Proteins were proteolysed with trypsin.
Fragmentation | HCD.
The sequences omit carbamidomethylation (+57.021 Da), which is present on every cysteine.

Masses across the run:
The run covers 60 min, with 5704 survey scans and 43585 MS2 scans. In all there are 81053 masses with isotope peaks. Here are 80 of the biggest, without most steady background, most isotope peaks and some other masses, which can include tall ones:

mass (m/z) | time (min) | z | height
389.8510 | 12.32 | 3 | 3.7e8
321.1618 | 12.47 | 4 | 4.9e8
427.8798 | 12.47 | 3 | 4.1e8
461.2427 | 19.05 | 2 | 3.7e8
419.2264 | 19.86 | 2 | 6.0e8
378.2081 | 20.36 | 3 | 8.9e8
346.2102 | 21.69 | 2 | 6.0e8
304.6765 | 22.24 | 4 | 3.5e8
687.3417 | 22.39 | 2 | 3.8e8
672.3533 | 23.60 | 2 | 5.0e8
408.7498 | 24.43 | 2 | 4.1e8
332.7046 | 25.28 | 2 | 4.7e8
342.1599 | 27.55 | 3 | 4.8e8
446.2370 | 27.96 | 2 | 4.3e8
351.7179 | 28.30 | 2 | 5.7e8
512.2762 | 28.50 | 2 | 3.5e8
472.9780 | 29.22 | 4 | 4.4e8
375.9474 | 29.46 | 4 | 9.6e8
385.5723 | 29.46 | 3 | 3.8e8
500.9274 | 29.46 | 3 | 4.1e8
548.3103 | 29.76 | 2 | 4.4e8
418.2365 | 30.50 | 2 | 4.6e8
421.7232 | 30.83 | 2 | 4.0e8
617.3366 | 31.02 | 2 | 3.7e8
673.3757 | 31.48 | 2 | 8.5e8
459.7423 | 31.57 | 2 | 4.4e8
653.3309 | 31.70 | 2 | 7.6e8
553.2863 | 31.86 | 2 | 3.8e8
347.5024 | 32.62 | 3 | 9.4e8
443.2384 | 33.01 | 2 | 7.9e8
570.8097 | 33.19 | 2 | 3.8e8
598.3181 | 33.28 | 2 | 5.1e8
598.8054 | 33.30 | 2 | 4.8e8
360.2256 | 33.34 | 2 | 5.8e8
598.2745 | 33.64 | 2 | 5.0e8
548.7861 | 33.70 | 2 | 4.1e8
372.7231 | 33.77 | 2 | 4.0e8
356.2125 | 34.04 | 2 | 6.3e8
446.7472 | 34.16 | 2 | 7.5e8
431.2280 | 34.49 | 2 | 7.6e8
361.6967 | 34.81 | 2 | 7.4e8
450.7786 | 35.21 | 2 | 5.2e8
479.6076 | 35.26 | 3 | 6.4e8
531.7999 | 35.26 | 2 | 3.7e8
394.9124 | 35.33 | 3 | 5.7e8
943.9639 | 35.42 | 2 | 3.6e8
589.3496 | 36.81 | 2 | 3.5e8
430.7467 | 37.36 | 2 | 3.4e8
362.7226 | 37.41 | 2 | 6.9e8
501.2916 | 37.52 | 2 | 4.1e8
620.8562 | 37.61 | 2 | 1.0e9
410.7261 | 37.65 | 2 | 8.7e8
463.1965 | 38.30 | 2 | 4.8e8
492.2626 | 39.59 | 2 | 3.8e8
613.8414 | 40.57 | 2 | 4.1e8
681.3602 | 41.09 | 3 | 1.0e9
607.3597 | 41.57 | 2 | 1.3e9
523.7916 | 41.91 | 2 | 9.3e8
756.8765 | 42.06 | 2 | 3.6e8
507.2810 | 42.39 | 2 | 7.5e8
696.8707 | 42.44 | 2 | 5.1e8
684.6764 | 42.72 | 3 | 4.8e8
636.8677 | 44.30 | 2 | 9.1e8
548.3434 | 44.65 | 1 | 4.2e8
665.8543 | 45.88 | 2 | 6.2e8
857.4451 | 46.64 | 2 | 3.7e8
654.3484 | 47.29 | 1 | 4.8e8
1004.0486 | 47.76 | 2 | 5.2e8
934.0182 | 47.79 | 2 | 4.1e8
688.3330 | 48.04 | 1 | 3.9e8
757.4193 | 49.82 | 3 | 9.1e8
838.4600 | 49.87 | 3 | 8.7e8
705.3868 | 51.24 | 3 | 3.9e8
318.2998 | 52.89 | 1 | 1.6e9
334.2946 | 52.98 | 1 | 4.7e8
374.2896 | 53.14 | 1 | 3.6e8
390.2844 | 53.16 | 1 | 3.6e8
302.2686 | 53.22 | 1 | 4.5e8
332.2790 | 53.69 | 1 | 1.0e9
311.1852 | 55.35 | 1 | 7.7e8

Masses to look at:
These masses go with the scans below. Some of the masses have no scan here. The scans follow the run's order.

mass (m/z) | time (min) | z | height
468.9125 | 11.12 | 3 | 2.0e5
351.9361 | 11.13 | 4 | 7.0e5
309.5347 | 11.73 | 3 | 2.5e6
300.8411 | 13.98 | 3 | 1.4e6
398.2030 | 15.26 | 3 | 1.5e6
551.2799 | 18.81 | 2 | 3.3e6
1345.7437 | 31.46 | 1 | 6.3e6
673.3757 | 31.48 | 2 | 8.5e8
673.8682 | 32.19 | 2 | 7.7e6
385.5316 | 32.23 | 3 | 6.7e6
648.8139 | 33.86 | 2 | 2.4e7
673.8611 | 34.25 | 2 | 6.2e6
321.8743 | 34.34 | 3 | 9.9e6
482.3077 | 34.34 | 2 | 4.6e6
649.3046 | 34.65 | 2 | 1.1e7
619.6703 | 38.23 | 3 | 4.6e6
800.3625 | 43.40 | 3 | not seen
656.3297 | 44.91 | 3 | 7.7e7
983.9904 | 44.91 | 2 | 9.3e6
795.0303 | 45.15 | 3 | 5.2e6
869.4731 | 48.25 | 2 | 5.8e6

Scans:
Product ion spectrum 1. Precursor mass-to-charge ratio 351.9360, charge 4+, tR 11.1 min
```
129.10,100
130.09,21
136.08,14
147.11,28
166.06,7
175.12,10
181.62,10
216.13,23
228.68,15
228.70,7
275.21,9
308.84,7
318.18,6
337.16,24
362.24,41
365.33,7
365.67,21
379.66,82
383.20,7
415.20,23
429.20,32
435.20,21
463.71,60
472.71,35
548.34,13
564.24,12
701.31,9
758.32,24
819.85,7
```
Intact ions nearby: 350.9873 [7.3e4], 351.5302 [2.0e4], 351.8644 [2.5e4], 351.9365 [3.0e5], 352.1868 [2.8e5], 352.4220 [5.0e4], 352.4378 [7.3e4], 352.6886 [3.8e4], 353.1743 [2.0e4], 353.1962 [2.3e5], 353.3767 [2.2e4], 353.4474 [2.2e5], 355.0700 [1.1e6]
Call: YRDEHGVSVSKK (very strong)
Peak labels: 129.10 is y1-H2O+, 130.09 is y1-NH3+, 136.08 is Y immonium, 147.11 is y1+, 181.62 is y3++, 216.13 is internal SK, 275.21 is y2+, 362.24 is y3+, 379.66 is b6++, 429.20 is b7++, 435.20 is b3+, 463.71 is b8-H2O++, 472.71 is b8++, 548.34 is y5+, 564.24 is b4+, 701.31 is b5+, 758.32 is b6+

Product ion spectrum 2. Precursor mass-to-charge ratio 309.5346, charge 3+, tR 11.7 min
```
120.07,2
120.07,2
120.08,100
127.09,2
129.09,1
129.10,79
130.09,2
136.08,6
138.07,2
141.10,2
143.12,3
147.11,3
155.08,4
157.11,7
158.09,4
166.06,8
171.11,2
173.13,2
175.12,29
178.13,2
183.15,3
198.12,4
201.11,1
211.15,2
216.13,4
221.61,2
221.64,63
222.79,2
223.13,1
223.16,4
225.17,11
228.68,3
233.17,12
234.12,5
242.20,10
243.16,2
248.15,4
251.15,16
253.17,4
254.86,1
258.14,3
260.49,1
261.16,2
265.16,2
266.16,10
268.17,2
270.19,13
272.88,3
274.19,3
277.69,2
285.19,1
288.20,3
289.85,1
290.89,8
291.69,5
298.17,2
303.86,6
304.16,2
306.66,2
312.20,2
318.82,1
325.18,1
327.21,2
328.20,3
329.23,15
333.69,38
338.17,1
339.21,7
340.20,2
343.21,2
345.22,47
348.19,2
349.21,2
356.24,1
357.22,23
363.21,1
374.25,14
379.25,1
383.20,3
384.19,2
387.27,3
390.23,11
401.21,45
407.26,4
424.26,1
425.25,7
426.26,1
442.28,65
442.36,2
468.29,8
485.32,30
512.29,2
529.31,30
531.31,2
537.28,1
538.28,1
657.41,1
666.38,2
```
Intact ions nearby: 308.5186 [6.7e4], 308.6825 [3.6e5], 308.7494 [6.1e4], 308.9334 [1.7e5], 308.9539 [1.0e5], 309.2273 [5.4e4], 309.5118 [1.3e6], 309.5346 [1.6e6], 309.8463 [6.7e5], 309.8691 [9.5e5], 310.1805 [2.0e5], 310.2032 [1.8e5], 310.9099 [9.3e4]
Call: KLSRPAVR (moderate) or KLRSPAVR (very weak)
Peak labels (best match): 157.11 is y1-H2O+, 158.09 is y1-NH3+, 175.12 is y1+, 221.64 is y4++, 243.16 is b4++, 268.17 is internal PAV, 274.19 is y2+, 291.69 is b5++, 303.86 is precursor-NH3+++, 327.21 is y3-H2O+, 328.20 is y3-NH3+, 339.21 is internal LSR-H2O, 343.21 is y6++, 345.22 is y3+, 357.22 is internal LSR, 425.25 is y4-NH3+, 442.28 is y4+, 468.29 is b4-NH3+, 485.32 is b4+

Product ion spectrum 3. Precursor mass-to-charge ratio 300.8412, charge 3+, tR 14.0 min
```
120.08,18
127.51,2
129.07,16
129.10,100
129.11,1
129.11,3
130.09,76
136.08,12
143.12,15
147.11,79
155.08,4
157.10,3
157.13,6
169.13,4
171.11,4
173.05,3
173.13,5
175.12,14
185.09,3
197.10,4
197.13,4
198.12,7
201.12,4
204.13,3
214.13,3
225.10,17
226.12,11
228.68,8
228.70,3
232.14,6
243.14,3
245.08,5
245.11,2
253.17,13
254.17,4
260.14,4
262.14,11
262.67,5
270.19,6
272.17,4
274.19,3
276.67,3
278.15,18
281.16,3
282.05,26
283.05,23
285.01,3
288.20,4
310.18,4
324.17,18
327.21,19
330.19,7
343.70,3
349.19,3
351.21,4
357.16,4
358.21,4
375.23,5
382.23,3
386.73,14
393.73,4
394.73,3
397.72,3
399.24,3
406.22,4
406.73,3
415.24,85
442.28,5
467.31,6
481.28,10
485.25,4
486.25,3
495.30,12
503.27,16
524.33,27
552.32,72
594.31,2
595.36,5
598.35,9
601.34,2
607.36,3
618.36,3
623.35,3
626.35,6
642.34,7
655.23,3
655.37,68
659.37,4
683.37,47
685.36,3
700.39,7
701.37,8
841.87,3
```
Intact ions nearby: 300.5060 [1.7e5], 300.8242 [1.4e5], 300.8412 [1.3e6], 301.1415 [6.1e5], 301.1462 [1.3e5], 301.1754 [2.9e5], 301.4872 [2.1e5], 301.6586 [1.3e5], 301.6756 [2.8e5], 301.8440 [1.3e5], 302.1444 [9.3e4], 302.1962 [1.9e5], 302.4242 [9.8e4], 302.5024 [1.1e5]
Call: AGLRPGAMK (very strong)
Peak labels: 129.07 is b2+, 129.10 is y1-H2O+, 129.11 is R immonium, 130.09 is y1-NH3+, 147.11 is y1+, 226.12 is internal PGA, 260.14 is y2-H2O+, 276.67 is b6++, 278.15 is y2+, 327.21 is internal GLR, 330.19 is y6++, 349.19 is y3+, 357.16 is internal PGAM, 386.73 is y7++, 415.24 is y8++, 467.31 is a5+, 495.30 is b5+, 503.27 is y5+, 524.33 is a6+, 552.32 is b6+, 642.34 is y6-NH3+, 659.37 is y6+

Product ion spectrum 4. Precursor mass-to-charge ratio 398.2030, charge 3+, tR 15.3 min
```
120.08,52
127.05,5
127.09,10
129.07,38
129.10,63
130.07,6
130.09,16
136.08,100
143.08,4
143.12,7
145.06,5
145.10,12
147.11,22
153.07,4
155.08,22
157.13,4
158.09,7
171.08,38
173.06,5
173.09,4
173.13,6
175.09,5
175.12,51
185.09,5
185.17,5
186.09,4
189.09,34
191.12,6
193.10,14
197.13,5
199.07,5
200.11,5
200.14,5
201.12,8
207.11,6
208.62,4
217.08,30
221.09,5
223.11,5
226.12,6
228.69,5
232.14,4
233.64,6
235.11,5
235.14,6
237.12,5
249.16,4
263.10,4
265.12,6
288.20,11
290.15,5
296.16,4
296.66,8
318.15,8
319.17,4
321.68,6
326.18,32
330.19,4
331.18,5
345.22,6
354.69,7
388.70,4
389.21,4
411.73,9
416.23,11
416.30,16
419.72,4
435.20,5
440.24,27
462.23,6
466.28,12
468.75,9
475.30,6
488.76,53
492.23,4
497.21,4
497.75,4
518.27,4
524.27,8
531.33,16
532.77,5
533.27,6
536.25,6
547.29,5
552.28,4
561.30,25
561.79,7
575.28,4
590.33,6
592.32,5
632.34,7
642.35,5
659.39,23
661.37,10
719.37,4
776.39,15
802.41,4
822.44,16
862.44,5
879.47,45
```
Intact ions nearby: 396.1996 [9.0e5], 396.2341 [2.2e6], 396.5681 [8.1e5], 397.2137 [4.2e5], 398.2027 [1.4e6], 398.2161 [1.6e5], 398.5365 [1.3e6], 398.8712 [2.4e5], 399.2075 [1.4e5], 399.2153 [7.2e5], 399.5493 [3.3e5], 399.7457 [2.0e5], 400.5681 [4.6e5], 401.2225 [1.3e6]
Call: TDPGYQDKIR (very strong)
Peak labels: 136.08 is Y immonium, 158.09 is y1-NH3+, 175.12 is y1+, 189.09 is a2+, 199.07 is b2-H2O+, 200.14 is y3-NH3++, 217.08 is b2+, 288.20 is y2+, 318.15 is internal PGY, 321.68 is y5-NH3++, 326.18 is y8+++, 330.19 is y5++, 411.73 is y6++, 416.30 is y3+, 440.24 is y7++, 488.76 is y8++, 531.33 is y4+, 642.35 is y5-NH3+, 659.39 is y5+, 822.44 is y6+, 862.44 is y7-NH3+, 879.47 is y7+

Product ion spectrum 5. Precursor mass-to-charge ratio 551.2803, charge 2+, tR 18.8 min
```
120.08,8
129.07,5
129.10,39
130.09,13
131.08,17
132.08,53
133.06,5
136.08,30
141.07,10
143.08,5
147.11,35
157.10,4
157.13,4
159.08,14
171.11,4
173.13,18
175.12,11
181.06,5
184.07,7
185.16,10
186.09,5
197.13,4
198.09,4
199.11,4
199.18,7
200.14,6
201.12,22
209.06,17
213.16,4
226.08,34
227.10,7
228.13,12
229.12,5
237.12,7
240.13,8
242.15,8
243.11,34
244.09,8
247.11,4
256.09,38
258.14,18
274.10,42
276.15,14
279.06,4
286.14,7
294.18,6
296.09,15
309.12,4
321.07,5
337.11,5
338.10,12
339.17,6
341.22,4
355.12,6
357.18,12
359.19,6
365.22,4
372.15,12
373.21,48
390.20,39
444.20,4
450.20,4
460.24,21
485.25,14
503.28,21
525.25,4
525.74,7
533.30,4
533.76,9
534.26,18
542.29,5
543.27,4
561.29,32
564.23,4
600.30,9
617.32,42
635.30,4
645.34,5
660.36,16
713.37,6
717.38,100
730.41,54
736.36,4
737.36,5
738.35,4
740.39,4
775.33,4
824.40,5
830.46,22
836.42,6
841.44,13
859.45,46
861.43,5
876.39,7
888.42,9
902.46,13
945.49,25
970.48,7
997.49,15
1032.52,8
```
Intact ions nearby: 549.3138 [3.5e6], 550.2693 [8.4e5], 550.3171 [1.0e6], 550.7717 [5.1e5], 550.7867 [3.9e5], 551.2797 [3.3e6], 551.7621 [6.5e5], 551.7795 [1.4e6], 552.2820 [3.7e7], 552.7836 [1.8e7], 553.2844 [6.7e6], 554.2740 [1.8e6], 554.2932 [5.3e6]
Call: NQELNINEK (very strong)
Peak labels: 129.10 is y1-H2O+, 130.09 is y1-NH3+, 147.11 is y1+, 226.08 is b2-NH3+, 243.11 is b2+, 258.14 is y2-H2O+, 276.15 is y2+, 339.17 is internal ELN-H2O, 341.22 is internal LNI, 355.12 is b3-NH3+, 357.18 is internal ELN, 372.15 is b3+, 390.20 is y3+, 485.25 is y8-H2O++, 503.28 is y4+, 600.30 is y5-NH3+, 617.32 is y5+, 730.41 is y6+, 841.44 is y7-H2O+, 859.45 is y7+, 970.48 is y8-NH3+

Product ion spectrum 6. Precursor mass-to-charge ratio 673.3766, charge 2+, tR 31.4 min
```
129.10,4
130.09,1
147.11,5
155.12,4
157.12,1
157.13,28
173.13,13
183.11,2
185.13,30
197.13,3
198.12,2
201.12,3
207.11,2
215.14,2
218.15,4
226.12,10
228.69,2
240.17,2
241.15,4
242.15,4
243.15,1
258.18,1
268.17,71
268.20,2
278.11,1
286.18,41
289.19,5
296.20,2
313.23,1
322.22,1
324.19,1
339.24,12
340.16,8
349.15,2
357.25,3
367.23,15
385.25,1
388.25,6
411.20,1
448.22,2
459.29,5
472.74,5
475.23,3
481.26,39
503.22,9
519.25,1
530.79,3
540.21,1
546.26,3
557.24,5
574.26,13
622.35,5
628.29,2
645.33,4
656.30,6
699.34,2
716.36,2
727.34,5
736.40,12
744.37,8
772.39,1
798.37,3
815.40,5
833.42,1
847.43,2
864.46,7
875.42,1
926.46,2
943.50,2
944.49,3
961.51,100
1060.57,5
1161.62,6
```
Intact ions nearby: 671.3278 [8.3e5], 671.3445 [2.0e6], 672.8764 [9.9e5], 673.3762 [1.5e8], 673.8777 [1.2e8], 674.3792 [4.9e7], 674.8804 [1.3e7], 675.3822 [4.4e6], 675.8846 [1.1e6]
Call: ALTVPQNYAVAAK (very strong)
Peak labels: 129.10 is y1-H2O+, 130.09 is y1-NH3+, 147.11 is y1+, 157.13 is a2+, 185.13 is b2+, 197.13 is internal VP, 198.12 is internal PQ-CO, 201.12 is y2-NH3+, 215.14 is internal LT, 218.15 is y2+, 226.12 is internal PQ, 242.15 is internal AVA, 258.18 is a3+, 268.17 is b3-H2O+, 278.11 is internal NY, 286.18 is b3+, 289.19 is y3+, 340.16 is internal PQN, 349.15 is internal NYA, 357.25 is a4+, 367.23 is b4-H2O+, 385.25 is b4+, 388.25 is y4+, 448.22 is internal NYAV, 459.29 is y5+, 472.74 is y9-NH3++, 481.26 is y9++, 503.22 is internal PQNY, 530.79 is y10++, 574.26 is internal PQNYA, 622.35 is y6+, 736.40 is y7+, 847.43 is y8-NH3+, 864.46 is y8+, 944.49 is y9-NH3+, 961.51 is y9+, 1060.57 is y10+, 1161.62 is y11+

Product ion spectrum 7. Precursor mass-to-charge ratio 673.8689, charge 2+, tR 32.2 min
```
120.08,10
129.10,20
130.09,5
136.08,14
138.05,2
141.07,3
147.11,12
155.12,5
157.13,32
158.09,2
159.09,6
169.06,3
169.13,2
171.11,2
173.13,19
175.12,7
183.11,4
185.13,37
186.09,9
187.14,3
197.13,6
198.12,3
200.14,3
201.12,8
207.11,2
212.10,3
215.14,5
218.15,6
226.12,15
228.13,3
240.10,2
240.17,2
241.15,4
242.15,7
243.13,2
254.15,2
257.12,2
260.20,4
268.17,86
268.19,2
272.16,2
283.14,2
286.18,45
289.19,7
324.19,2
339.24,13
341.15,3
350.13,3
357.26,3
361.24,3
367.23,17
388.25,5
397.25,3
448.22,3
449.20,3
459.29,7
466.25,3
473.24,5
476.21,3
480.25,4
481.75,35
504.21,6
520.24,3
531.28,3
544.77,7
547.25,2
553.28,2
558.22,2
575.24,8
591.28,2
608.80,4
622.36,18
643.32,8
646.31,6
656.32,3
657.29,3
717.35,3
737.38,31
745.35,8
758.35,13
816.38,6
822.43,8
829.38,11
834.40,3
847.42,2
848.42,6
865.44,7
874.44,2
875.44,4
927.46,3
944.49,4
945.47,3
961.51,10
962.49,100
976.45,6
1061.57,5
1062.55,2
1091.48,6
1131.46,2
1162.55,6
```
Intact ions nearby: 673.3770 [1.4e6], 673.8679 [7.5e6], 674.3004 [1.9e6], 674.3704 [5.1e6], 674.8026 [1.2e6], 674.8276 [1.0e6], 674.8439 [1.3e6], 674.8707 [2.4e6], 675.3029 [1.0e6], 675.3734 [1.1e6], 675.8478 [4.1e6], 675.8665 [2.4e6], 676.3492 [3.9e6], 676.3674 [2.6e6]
Relative to scan 6, the neutral mass is about 0.98 Da heavier. Shared peaks include that scan's b2+, b3+, y1+, y2+, y3+, y4+, y5+ and y6+. Shifted by that mass, divided by the ion's charge: scan 6's y7+ to 737.38, y8+ to 865.44, y9+ to 962.49, y9++ to 481.75, y10+ to 1061.57.
Call: ALTVPQN(deam)YAVAAK (very strong)
Peak labels: 129.10 is y1-H2O+, 130.09 is y1-NH3+, 136.08 is Y immonium, 147.11 is y1+, 157.13 is a2+, 169.13 is internal VP-CO, 171.11 is internal AV, 185.13 is b2+, 187.14 is internal LT-CO, 197.13 is internal VP, 198.12 is internal PQ-CO, 200.14 is y2-H2O+, 201.12 is y2-NH3+, 215.14 is internal LT, 218.15 is y2+, 226.12 is internal PQ, 242.15 is internal AVA, 268.17 is b3-H2O+, 272.16 is y3-NH3+, 286.18 is b3+, 289.19 is y3+, 341.15 is internal PQN(deam), 350.13 is internal N(deam)YA, 367.23 is b4-H2O+, 388.25 is y4+, 449.20 is internal N(deam)YAV, 459.29 is y5+, 473.24 is y9-NH3++, 481.75 is y9++, 504.21 is internal PQN(deam)Y, 531.28 is y10++, 575.24 is internal PQN(deam)YA, 622.36 is y6+, 737.38 is y7+, 848.42 is y8-NH3+, 865.44 is y8+, 945.47 is y9-NH3+, 962.49 is y9+, 1061.57 is y10+

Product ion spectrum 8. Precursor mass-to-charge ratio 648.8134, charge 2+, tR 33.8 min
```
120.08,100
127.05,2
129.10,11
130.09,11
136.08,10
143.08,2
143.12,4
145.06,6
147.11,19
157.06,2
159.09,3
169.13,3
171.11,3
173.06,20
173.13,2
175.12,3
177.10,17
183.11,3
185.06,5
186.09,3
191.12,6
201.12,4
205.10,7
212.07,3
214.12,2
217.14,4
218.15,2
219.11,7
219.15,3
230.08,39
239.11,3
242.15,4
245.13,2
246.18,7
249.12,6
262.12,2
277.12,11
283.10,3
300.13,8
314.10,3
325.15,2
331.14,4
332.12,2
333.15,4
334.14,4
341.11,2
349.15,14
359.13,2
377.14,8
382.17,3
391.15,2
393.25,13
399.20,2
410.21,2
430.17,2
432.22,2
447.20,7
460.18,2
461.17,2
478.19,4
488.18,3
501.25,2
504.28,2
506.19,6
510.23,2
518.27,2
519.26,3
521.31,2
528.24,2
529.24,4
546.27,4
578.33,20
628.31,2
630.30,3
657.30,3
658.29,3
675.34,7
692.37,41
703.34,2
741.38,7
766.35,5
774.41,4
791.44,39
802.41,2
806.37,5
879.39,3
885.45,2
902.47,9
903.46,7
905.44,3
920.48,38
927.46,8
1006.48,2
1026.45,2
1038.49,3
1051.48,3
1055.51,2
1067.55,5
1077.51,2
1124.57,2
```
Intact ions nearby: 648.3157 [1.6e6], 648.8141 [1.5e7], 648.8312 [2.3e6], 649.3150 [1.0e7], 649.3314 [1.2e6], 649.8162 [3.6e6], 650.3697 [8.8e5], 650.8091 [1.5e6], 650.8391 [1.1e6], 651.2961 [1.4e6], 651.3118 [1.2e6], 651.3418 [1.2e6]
Call: DGGFEVNGQFVK (very strong)
Peak labels: 120.08 is F immonium, 129.10 is y1-H2O+, 130.09 is y1-NH3+, 145.06 is a2+, 147.11 is y1+, 173.06 is b2+, 177.10 is internal GF-CO, 186.09 is internal GQ, 205.10 is internal GF, 212.07 is b3-H2O+, 214.12 is internal VN, 230.08 is b3+, 246.18 is y2+, 249.12 is internal FE-CO, 262.12 is internal GGF, 277.12 is internal FE, 300.13 is internal NGQ, 333.15 is internal GQF, 334.14 is internal GFE, 349.15 is a4+, 377.14 is b4+, 393.25 is y3+, 399.20 is internal VNGQ, 432.22 is internal GQFV, 447.20 is internal NGQF, 478.19 is a5+, 488.18 is b5-H2O+, 504.28 is y4-NH3+, 506.19 is b5+, 521.31 is y4+, 578.33 is y5+, 692.37 is y6+, 774.41 is y7-NH3+, 791.44 is y7+, 902.47 is y8-H2O+, 903.46 is y8-NH3+, 920.48 is y8+, 1067.55 is y9+, 1124.57 is y10+

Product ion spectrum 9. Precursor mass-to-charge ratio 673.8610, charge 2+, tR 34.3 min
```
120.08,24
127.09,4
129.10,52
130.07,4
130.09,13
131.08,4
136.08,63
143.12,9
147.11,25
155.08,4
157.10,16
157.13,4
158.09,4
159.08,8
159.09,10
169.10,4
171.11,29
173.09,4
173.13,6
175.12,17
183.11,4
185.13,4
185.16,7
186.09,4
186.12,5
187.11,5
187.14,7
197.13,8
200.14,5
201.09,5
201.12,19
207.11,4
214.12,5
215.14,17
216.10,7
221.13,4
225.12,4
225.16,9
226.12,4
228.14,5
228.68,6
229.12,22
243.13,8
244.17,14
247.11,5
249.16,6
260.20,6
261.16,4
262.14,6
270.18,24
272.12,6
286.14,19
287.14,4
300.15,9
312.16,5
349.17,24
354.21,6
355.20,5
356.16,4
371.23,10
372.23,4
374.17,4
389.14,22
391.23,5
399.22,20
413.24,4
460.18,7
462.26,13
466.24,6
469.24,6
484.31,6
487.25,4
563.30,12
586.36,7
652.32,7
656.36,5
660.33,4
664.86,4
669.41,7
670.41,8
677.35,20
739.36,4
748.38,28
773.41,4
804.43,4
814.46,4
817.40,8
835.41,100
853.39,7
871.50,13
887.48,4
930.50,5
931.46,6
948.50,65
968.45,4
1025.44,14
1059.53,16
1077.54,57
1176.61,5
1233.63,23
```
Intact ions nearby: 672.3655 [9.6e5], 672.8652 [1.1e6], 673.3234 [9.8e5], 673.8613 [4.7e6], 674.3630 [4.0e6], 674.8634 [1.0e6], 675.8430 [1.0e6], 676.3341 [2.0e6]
Call: LGVELSANTLSDK (very strong)
Peak labels: 129.10 is y1-H2O+, 130.09 is y1-NH3+, 131.08 is internal SA-CO, 143.12 is a2+, 147.11 is y1+, 157.10 is internal GV, 158.09 is internal AN-CO, 159.08 is internal SA, 171.11 is b2+, 173.13 is internal LS-CO, 183.11 is internal LS-H2O, 186.09 is internal AN, 187.14 is internal TL-CO, 197.13 is internal TL-H2O, 201.12 is internal LS, 215.14 is internal TL, 216.10 is internal NT, 225.12 is internal EL-H2O, 229.12 is internal VE, 243.13 is internal EL, 262.14 is y2+, 270.18 is b3+, 286.14 is internal GVE, 349.17 is y3+, 399.22 is b4+, 462.26 is y4+, 466.24 is y9-NH3++, 563.30 is y5+, 664.86 is precursor-H2O++, 677.35 is y6+, 748.38 is y7+, 817.40 is y8-H2O+, 835.41 is y8+, 948.50 is y9+, 1059.53 is y10-H2O+, 1077.54 is y10+, 1176.61 is y11+, 1233.63 is y12+

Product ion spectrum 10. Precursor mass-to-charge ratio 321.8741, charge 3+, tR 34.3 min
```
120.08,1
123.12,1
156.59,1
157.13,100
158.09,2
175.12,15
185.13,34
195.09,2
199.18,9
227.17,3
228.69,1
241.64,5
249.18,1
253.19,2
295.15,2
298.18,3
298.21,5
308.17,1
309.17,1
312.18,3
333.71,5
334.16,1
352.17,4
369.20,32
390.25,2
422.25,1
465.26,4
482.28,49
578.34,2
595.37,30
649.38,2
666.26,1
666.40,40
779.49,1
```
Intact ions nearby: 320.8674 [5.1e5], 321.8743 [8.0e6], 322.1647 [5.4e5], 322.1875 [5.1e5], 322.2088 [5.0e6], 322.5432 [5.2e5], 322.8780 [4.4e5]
Call: AIIAILGHR (very strong)
Peak labels: 156.59 is y2++, 157.13 is a2+, 158.09 is y1-NH3+, 175.12 is y1+, 185.13 is b2+, 195.09 is internal GH, 199.18 is internal II-CO, 227.17 is internal II, 241.64 is y4++, 295.15 is y2-NH3+, 298.21 is b3+, 308.17 is internal LGH, 312.18 is y2+, 333.71 is y6++, 352.17 is y3-NH3+, 369.20 is y3+, 390.25 is y7++, 465.26 is y4-NH3+, 482.28 is y4+, 578.34 is y5-NH3+, 595.37 is y5+, 649.38 is y6-NH3+, 666.40 is y6+, 779.49 is y7+

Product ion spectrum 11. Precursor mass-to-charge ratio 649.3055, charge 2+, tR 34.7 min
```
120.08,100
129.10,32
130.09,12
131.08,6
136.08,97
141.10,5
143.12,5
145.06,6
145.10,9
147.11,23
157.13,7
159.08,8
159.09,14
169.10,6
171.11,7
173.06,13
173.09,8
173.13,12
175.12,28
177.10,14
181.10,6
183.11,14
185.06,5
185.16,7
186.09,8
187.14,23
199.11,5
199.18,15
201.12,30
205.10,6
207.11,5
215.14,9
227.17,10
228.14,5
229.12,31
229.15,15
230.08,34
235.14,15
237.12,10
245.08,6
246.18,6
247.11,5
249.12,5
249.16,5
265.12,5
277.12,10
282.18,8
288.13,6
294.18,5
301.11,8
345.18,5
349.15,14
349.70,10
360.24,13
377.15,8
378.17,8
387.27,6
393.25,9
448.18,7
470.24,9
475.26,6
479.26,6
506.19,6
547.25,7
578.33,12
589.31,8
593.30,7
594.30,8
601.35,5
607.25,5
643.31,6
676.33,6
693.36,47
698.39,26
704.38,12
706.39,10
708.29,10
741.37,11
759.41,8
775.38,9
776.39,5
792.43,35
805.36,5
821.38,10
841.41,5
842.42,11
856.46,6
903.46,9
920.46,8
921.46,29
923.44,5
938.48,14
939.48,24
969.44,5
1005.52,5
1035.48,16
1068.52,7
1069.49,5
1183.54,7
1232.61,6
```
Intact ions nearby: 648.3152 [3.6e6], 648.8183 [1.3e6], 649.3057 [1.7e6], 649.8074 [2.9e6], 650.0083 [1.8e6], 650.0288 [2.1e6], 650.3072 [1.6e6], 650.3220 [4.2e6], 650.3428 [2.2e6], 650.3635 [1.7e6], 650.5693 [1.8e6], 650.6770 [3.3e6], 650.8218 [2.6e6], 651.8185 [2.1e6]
Relative to scan 8, the neutral mass is about 0.98 Da heavier. Shared peaks include scan 8's b2+, b3+, b4+, b5+, y1+, y2+, y3+ and y5+. Shifted by that mass: scan 8's y6+ to 693.36, y7+ to 792.43, y8+ to 921.46.
Call: DGGFEVN(deam)GQFVK (very strong)
Peak labels: 120.08 is F immonium, 129.10 is y1-H2O+, 130.09 is y1-NH3+, 145.06 is a2+, 147.11 is y1+, 173.06 is b2+, 229.15 is y2-NH3+, 230.08 is b3+, 246.18 is y2+, 301.11 is internal N(deam)GQ, 349.15 is a4+, 377.15 is b4+, 393.25 is y3+, 448.18 is internal N(deam)GQF, 506.19 is b5+, 578.33 is y5+, 676.33 is y6-NH3+, 693.36 is y6+, 792.43 is y7+, 903.46 is y8-H2O+, 921.46 is y8+

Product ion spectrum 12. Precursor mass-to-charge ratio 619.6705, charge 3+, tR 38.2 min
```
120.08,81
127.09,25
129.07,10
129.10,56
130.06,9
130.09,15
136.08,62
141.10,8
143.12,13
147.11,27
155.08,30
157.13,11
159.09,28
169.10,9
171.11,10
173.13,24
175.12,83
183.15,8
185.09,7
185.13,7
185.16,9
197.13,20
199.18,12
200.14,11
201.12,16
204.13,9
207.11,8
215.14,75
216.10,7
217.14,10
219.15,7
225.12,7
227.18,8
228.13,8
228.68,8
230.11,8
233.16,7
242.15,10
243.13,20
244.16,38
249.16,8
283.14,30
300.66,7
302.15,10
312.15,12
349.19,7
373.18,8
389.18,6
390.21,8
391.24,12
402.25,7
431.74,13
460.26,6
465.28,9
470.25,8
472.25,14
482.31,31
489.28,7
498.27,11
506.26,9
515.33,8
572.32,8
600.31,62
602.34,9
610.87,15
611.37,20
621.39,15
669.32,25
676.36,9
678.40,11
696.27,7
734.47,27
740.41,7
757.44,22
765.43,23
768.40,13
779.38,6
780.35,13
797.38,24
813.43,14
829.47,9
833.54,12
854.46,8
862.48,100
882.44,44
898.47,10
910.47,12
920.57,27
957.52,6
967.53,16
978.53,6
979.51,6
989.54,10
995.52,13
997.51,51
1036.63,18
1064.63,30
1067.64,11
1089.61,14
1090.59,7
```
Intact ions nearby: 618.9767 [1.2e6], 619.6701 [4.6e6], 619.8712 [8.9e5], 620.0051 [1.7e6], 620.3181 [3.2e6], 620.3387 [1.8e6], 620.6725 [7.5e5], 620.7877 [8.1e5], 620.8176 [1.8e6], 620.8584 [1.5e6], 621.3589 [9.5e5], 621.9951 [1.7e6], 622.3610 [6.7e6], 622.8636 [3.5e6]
Call: RTDVQPANLPSYLLNR (very strong)
Peak labels: 136.08 is Y immonium, 175.12 is y1+, 283.14 is internal PAN, 300.66 is b5++, 349.19 is b6++, 373.18 is b3+, 402.25 is y3+, 431.74 is y7++, 472.25 is b4+, 498.27 is b9++, 515.33 is y4+, 572.32 is y10-NH3++, 600.31 is b5+, 678.40 is y5+, 740.41 is a7+, 765.43 is y6+, 768.40 is b7+, 862.48 is y7+, 882.44 is b8+, 967.53 is a9+, 995.52 is b9+, 1089.61 is y9+

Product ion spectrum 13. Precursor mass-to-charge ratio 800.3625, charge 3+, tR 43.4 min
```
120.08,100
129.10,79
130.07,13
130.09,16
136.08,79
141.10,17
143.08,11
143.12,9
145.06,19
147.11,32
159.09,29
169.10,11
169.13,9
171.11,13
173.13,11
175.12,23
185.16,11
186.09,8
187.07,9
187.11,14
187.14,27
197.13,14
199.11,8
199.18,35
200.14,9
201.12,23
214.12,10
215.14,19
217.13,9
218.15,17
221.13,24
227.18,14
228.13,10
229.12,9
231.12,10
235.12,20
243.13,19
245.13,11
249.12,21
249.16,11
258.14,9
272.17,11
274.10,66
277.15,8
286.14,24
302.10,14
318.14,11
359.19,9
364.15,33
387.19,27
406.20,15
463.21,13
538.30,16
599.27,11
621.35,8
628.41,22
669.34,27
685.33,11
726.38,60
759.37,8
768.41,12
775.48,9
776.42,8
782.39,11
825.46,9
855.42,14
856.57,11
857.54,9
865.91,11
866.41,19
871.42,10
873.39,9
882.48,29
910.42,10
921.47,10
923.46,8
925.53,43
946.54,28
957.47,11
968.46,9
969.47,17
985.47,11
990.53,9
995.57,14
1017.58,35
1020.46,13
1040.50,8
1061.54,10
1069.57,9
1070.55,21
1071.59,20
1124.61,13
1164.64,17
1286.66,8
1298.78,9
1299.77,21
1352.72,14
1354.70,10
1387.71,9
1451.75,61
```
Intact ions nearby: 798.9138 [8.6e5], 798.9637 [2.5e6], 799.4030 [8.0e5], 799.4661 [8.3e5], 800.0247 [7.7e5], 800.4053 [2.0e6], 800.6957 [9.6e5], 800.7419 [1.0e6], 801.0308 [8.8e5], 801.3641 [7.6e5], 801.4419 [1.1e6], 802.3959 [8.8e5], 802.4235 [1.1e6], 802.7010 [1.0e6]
Call: DGIFM(ox)PHWNMNANSVMYVTR (moderate) or DGIFMPHWNM(ox)NANSVMYVTR (very weak)
Peak labels (best match): 120.08 is F immonium, 136.08 is Y immonium, 145.06 is a2+, 159.09 is W immonium, 175.12 is y1+, 258.14 is a3+, 286.14 is b3+, 538.30 is y4+, 669.34 is y5+, 768.41 is y6+, 910.42 is y15++

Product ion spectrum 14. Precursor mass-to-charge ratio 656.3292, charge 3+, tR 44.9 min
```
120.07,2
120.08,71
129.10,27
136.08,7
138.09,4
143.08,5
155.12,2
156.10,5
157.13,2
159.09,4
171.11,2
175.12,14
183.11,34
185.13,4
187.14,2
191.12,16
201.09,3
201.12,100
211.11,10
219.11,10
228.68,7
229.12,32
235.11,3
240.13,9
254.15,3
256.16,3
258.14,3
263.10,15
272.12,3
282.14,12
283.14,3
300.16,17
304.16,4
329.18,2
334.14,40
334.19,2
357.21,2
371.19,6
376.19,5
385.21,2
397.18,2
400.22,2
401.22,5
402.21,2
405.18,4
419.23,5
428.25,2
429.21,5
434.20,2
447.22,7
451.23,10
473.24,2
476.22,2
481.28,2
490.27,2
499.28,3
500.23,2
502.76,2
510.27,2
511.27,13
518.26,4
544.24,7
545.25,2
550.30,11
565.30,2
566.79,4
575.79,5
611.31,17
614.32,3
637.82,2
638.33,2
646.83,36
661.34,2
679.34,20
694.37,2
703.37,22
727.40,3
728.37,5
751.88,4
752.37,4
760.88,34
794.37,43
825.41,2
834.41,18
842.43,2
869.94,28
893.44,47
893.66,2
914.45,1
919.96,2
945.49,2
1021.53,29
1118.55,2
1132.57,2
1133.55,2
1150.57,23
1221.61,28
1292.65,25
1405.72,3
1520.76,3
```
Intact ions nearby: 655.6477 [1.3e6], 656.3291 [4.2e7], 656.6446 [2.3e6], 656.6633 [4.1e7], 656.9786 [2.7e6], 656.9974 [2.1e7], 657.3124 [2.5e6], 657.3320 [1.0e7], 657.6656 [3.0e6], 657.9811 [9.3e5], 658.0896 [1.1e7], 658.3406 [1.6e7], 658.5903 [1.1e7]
Call: EVAFDIAAEKVDEVFER (very strong)
Peak labels: 120.08 is F immonium, 143.08 is internal AA, 157.13 is internal IA-CO, 171.11 is internal VA, 175.12 is y1+, 185.13 is internal IA, 191.12 is internal AF-CO, 201.09 is internal AE, 201.12 is a2+, 211.11 is b2-H2O+, 219.11 is internal AF, 229.12 is b2+, 235.11 is internal FD-CO, 240.13 is internal EK-H2O, 256.16 is internal IAA, 258.14 is internal EK, 263.10 is internal FD, 272.12 is internal AAE, 282.14 is b3-H2O+, 300.16 is b3+, 304.16 is y2+, 329.18 is internal AEK, 334.14 is internal AFD, 357.21 is internal EKV, 371.19 is internal DIAA, 376.19 is internal FDI, 385.21 is internal IAAE, 400.22 is internal AAEK, 419.23 is a4+, 428.25 is internal AEKV, 429.21 is b4-H2O+, 434.20 is y3-NH3+, 447.22 is b4+, 451.23 is y3+, 511.27 is y8++, 544.24 is b5-H2O+, 550.30 is y4+, 566.79 is y9-H2O++, 575.79 is y9++, 611.31 is y10++, 637.82 is y11-H2O++, 646.83 is y11++, 679.34 is y5+, 694.37 is y12-H2O++, 703.37 is y12++, 728.37 is b7-H2O+, 751.88 is y13-H2O++, 752.37 is y13-NH3++, 760.88 is y13++, 794.37 is y6+, 825.41 is y14-H2O++, 834.41 is y14++, 869.94 is y15++, 893.44 is y7+, 1021.53 is y8+, 1132.57 is y9-H2O+, 1133.55 is y9-NH3+, 1150.57 is y9+, 1221.61 is y10+, 1292.65 is y11+, 1405.72 is y12+, 1520.76 is y13+

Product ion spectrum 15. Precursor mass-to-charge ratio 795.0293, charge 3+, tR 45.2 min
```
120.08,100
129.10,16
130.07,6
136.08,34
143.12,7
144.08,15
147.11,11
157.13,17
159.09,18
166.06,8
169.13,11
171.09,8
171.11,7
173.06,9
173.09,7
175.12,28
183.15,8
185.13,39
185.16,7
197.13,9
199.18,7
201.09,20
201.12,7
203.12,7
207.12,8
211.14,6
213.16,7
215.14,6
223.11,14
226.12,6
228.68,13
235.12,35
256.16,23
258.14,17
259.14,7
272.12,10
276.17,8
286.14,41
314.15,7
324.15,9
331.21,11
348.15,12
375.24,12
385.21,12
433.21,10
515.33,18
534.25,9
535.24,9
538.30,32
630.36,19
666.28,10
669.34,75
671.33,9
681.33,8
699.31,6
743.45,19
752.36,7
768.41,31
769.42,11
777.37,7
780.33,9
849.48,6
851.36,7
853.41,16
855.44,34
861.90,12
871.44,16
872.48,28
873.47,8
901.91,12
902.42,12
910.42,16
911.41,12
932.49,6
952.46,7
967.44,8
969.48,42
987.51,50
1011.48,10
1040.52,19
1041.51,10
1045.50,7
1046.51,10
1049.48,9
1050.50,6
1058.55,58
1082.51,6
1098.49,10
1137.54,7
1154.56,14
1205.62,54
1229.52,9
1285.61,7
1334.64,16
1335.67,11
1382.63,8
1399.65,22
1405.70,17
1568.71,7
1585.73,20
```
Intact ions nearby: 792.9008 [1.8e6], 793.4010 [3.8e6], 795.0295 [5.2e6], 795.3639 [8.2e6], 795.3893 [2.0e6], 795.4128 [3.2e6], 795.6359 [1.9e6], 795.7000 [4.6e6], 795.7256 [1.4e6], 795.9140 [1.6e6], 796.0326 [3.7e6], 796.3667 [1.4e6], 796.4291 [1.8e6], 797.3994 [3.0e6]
Call: DGIFMPHWNMNANSVMYVTR (very strong)
Peak labels: 120.08 is F immonium, 136.08 is Y immonium, 143.12 is internal GI-CO, 159.09 is W immonium, 171.11 is internal GI, 173.06 is b2+, 175.12 is y1+, 201.12 is internal VT, 207.12 is internal PH-CO, 235.12 is internal PH, 258.14 is a3+, 259.14 is y2-NH3+, 276.17 is y2+, 286.14 is b3+, 375.24 is y3+, 433.21 is b4+, 535.24 is internal PHWN, 538.30 is y4+, 666.28 is internal PHWNM, 669.34 is y5+, 768.41 is y6+, 780.33 is internal PHWNMN, 855.44 is y7+, 861.90 is y14++, 901.91 is y15-NH3++, 910.42 is y15++, 952.46 is y8-NH3+, 967.44 is y16-NH3++, 969.48 is y8+, 1040.52 is y9+, 1049.48 is y17++, 1098.49 is b9+, 1137.54 is y10-NH3+, 1154.56 is y10+, 1229.52 is b10+, 1285.61 is y11+, 1382.63 is y12-NH3+, 1399.65 is y12+, 1568.71 is y13-NH3+, 1585.73 is y13+

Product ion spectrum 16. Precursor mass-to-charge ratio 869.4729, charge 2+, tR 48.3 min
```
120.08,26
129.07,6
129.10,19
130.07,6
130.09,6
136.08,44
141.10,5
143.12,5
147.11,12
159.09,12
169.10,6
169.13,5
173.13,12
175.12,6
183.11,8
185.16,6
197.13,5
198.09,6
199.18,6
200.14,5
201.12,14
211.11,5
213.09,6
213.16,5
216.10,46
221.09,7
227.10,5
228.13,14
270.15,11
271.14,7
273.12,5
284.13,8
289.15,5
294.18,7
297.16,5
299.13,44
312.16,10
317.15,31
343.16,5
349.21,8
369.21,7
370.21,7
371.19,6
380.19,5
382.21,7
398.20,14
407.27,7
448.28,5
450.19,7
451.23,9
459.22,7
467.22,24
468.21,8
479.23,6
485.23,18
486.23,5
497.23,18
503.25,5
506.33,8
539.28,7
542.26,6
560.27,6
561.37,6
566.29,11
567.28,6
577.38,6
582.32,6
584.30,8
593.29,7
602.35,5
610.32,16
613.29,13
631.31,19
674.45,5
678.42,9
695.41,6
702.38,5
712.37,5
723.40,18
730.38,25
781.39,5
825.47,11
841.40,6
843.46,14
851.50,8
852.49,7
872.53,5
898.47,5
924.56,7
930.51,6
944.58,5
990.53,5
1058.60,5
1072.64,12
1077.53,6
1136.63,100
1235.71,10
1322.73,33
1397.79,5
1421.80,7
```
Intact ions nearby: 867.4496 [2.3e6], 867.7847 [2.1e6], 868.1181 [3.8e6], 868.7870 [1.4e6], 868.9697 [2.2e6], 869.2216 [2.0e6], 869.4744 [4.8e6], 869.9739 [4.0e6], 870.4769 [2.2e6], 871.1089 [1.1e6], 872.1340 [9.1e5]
Call: TNTVSVPDVFTAVLFK (very strong)
Peak labels: 120.08 is F immonium, 129.10 is y1-H2O+, 130.09 is y1-NH3+, 147.11 is y1+, 198.09 is b2-H2O+, 216.10 is b2+, 289.15 is a3+, 294.18 is y2+, 299.13 is b3-H2O+, 312.16 is internal VPD, 317.15 is b3+, 398.20 is b4-H2O+, 407.27 is y3+, 459.22 is internal PDVF, 485.23 is b5-H2O+, 503.25 is b5+, 506.33 is y4+, 560.27 is internal PDVFT, 577.38 is y5+, 584.30 is b6-H2O+, 631.31 is internal PDVFTA, 678.42 is y6+, 924.56 is y8+, 1136.63 is y10+, 1235.71 is y11+, 1322.73 is y12+, 1421.80 is y13+

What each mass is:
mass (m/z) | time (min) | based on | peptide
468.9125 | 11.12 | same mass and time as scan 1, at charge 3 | YRDEHGVSVSKK
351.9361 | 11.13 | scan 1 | YRDEHGVSVSKK
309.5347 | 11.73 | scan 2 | KLSRPAVR (uncertain)
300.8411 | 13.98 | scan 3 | AGLRPGAMK
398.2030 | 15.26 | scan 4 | TDPGYQDKIR
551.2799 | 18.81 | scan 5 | NQELNINEK
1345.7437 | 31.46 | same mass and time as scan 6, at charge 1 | ALTVPQNYAVAAK
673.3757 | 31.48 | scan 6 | ALTVPQNYAVAAK
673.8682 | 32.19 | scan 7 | ALTVPQN(deam)YAVAAK
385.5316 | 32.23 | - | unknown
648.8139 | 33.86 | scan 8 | DGGFEVNGQFVK
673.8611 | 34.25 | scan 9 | LGVELSANTLSDK
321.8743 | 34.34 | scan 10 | AIIAILGHR
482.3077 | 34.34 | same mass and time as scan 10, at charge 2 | AIIAILGHR
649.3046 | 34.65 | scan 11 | DGGFEVN(deam)GQFVK
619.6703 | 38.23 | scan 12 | RTDVQPANLPSYLLNR
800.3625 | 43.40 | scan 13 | DGIFM(ox)PHWNMNANSVMYVTR (site uncertain)
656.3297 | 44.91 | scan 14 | EVAFDIAAEKVDEVFER
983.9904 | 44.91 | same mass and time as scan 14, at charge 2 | EVAFDIAAEKVDEVFER
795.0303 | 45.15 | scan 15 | DGIFMPHWNMNANSVMYVTR
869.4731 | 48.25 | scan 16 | TNTVSVPDVFTAVLFK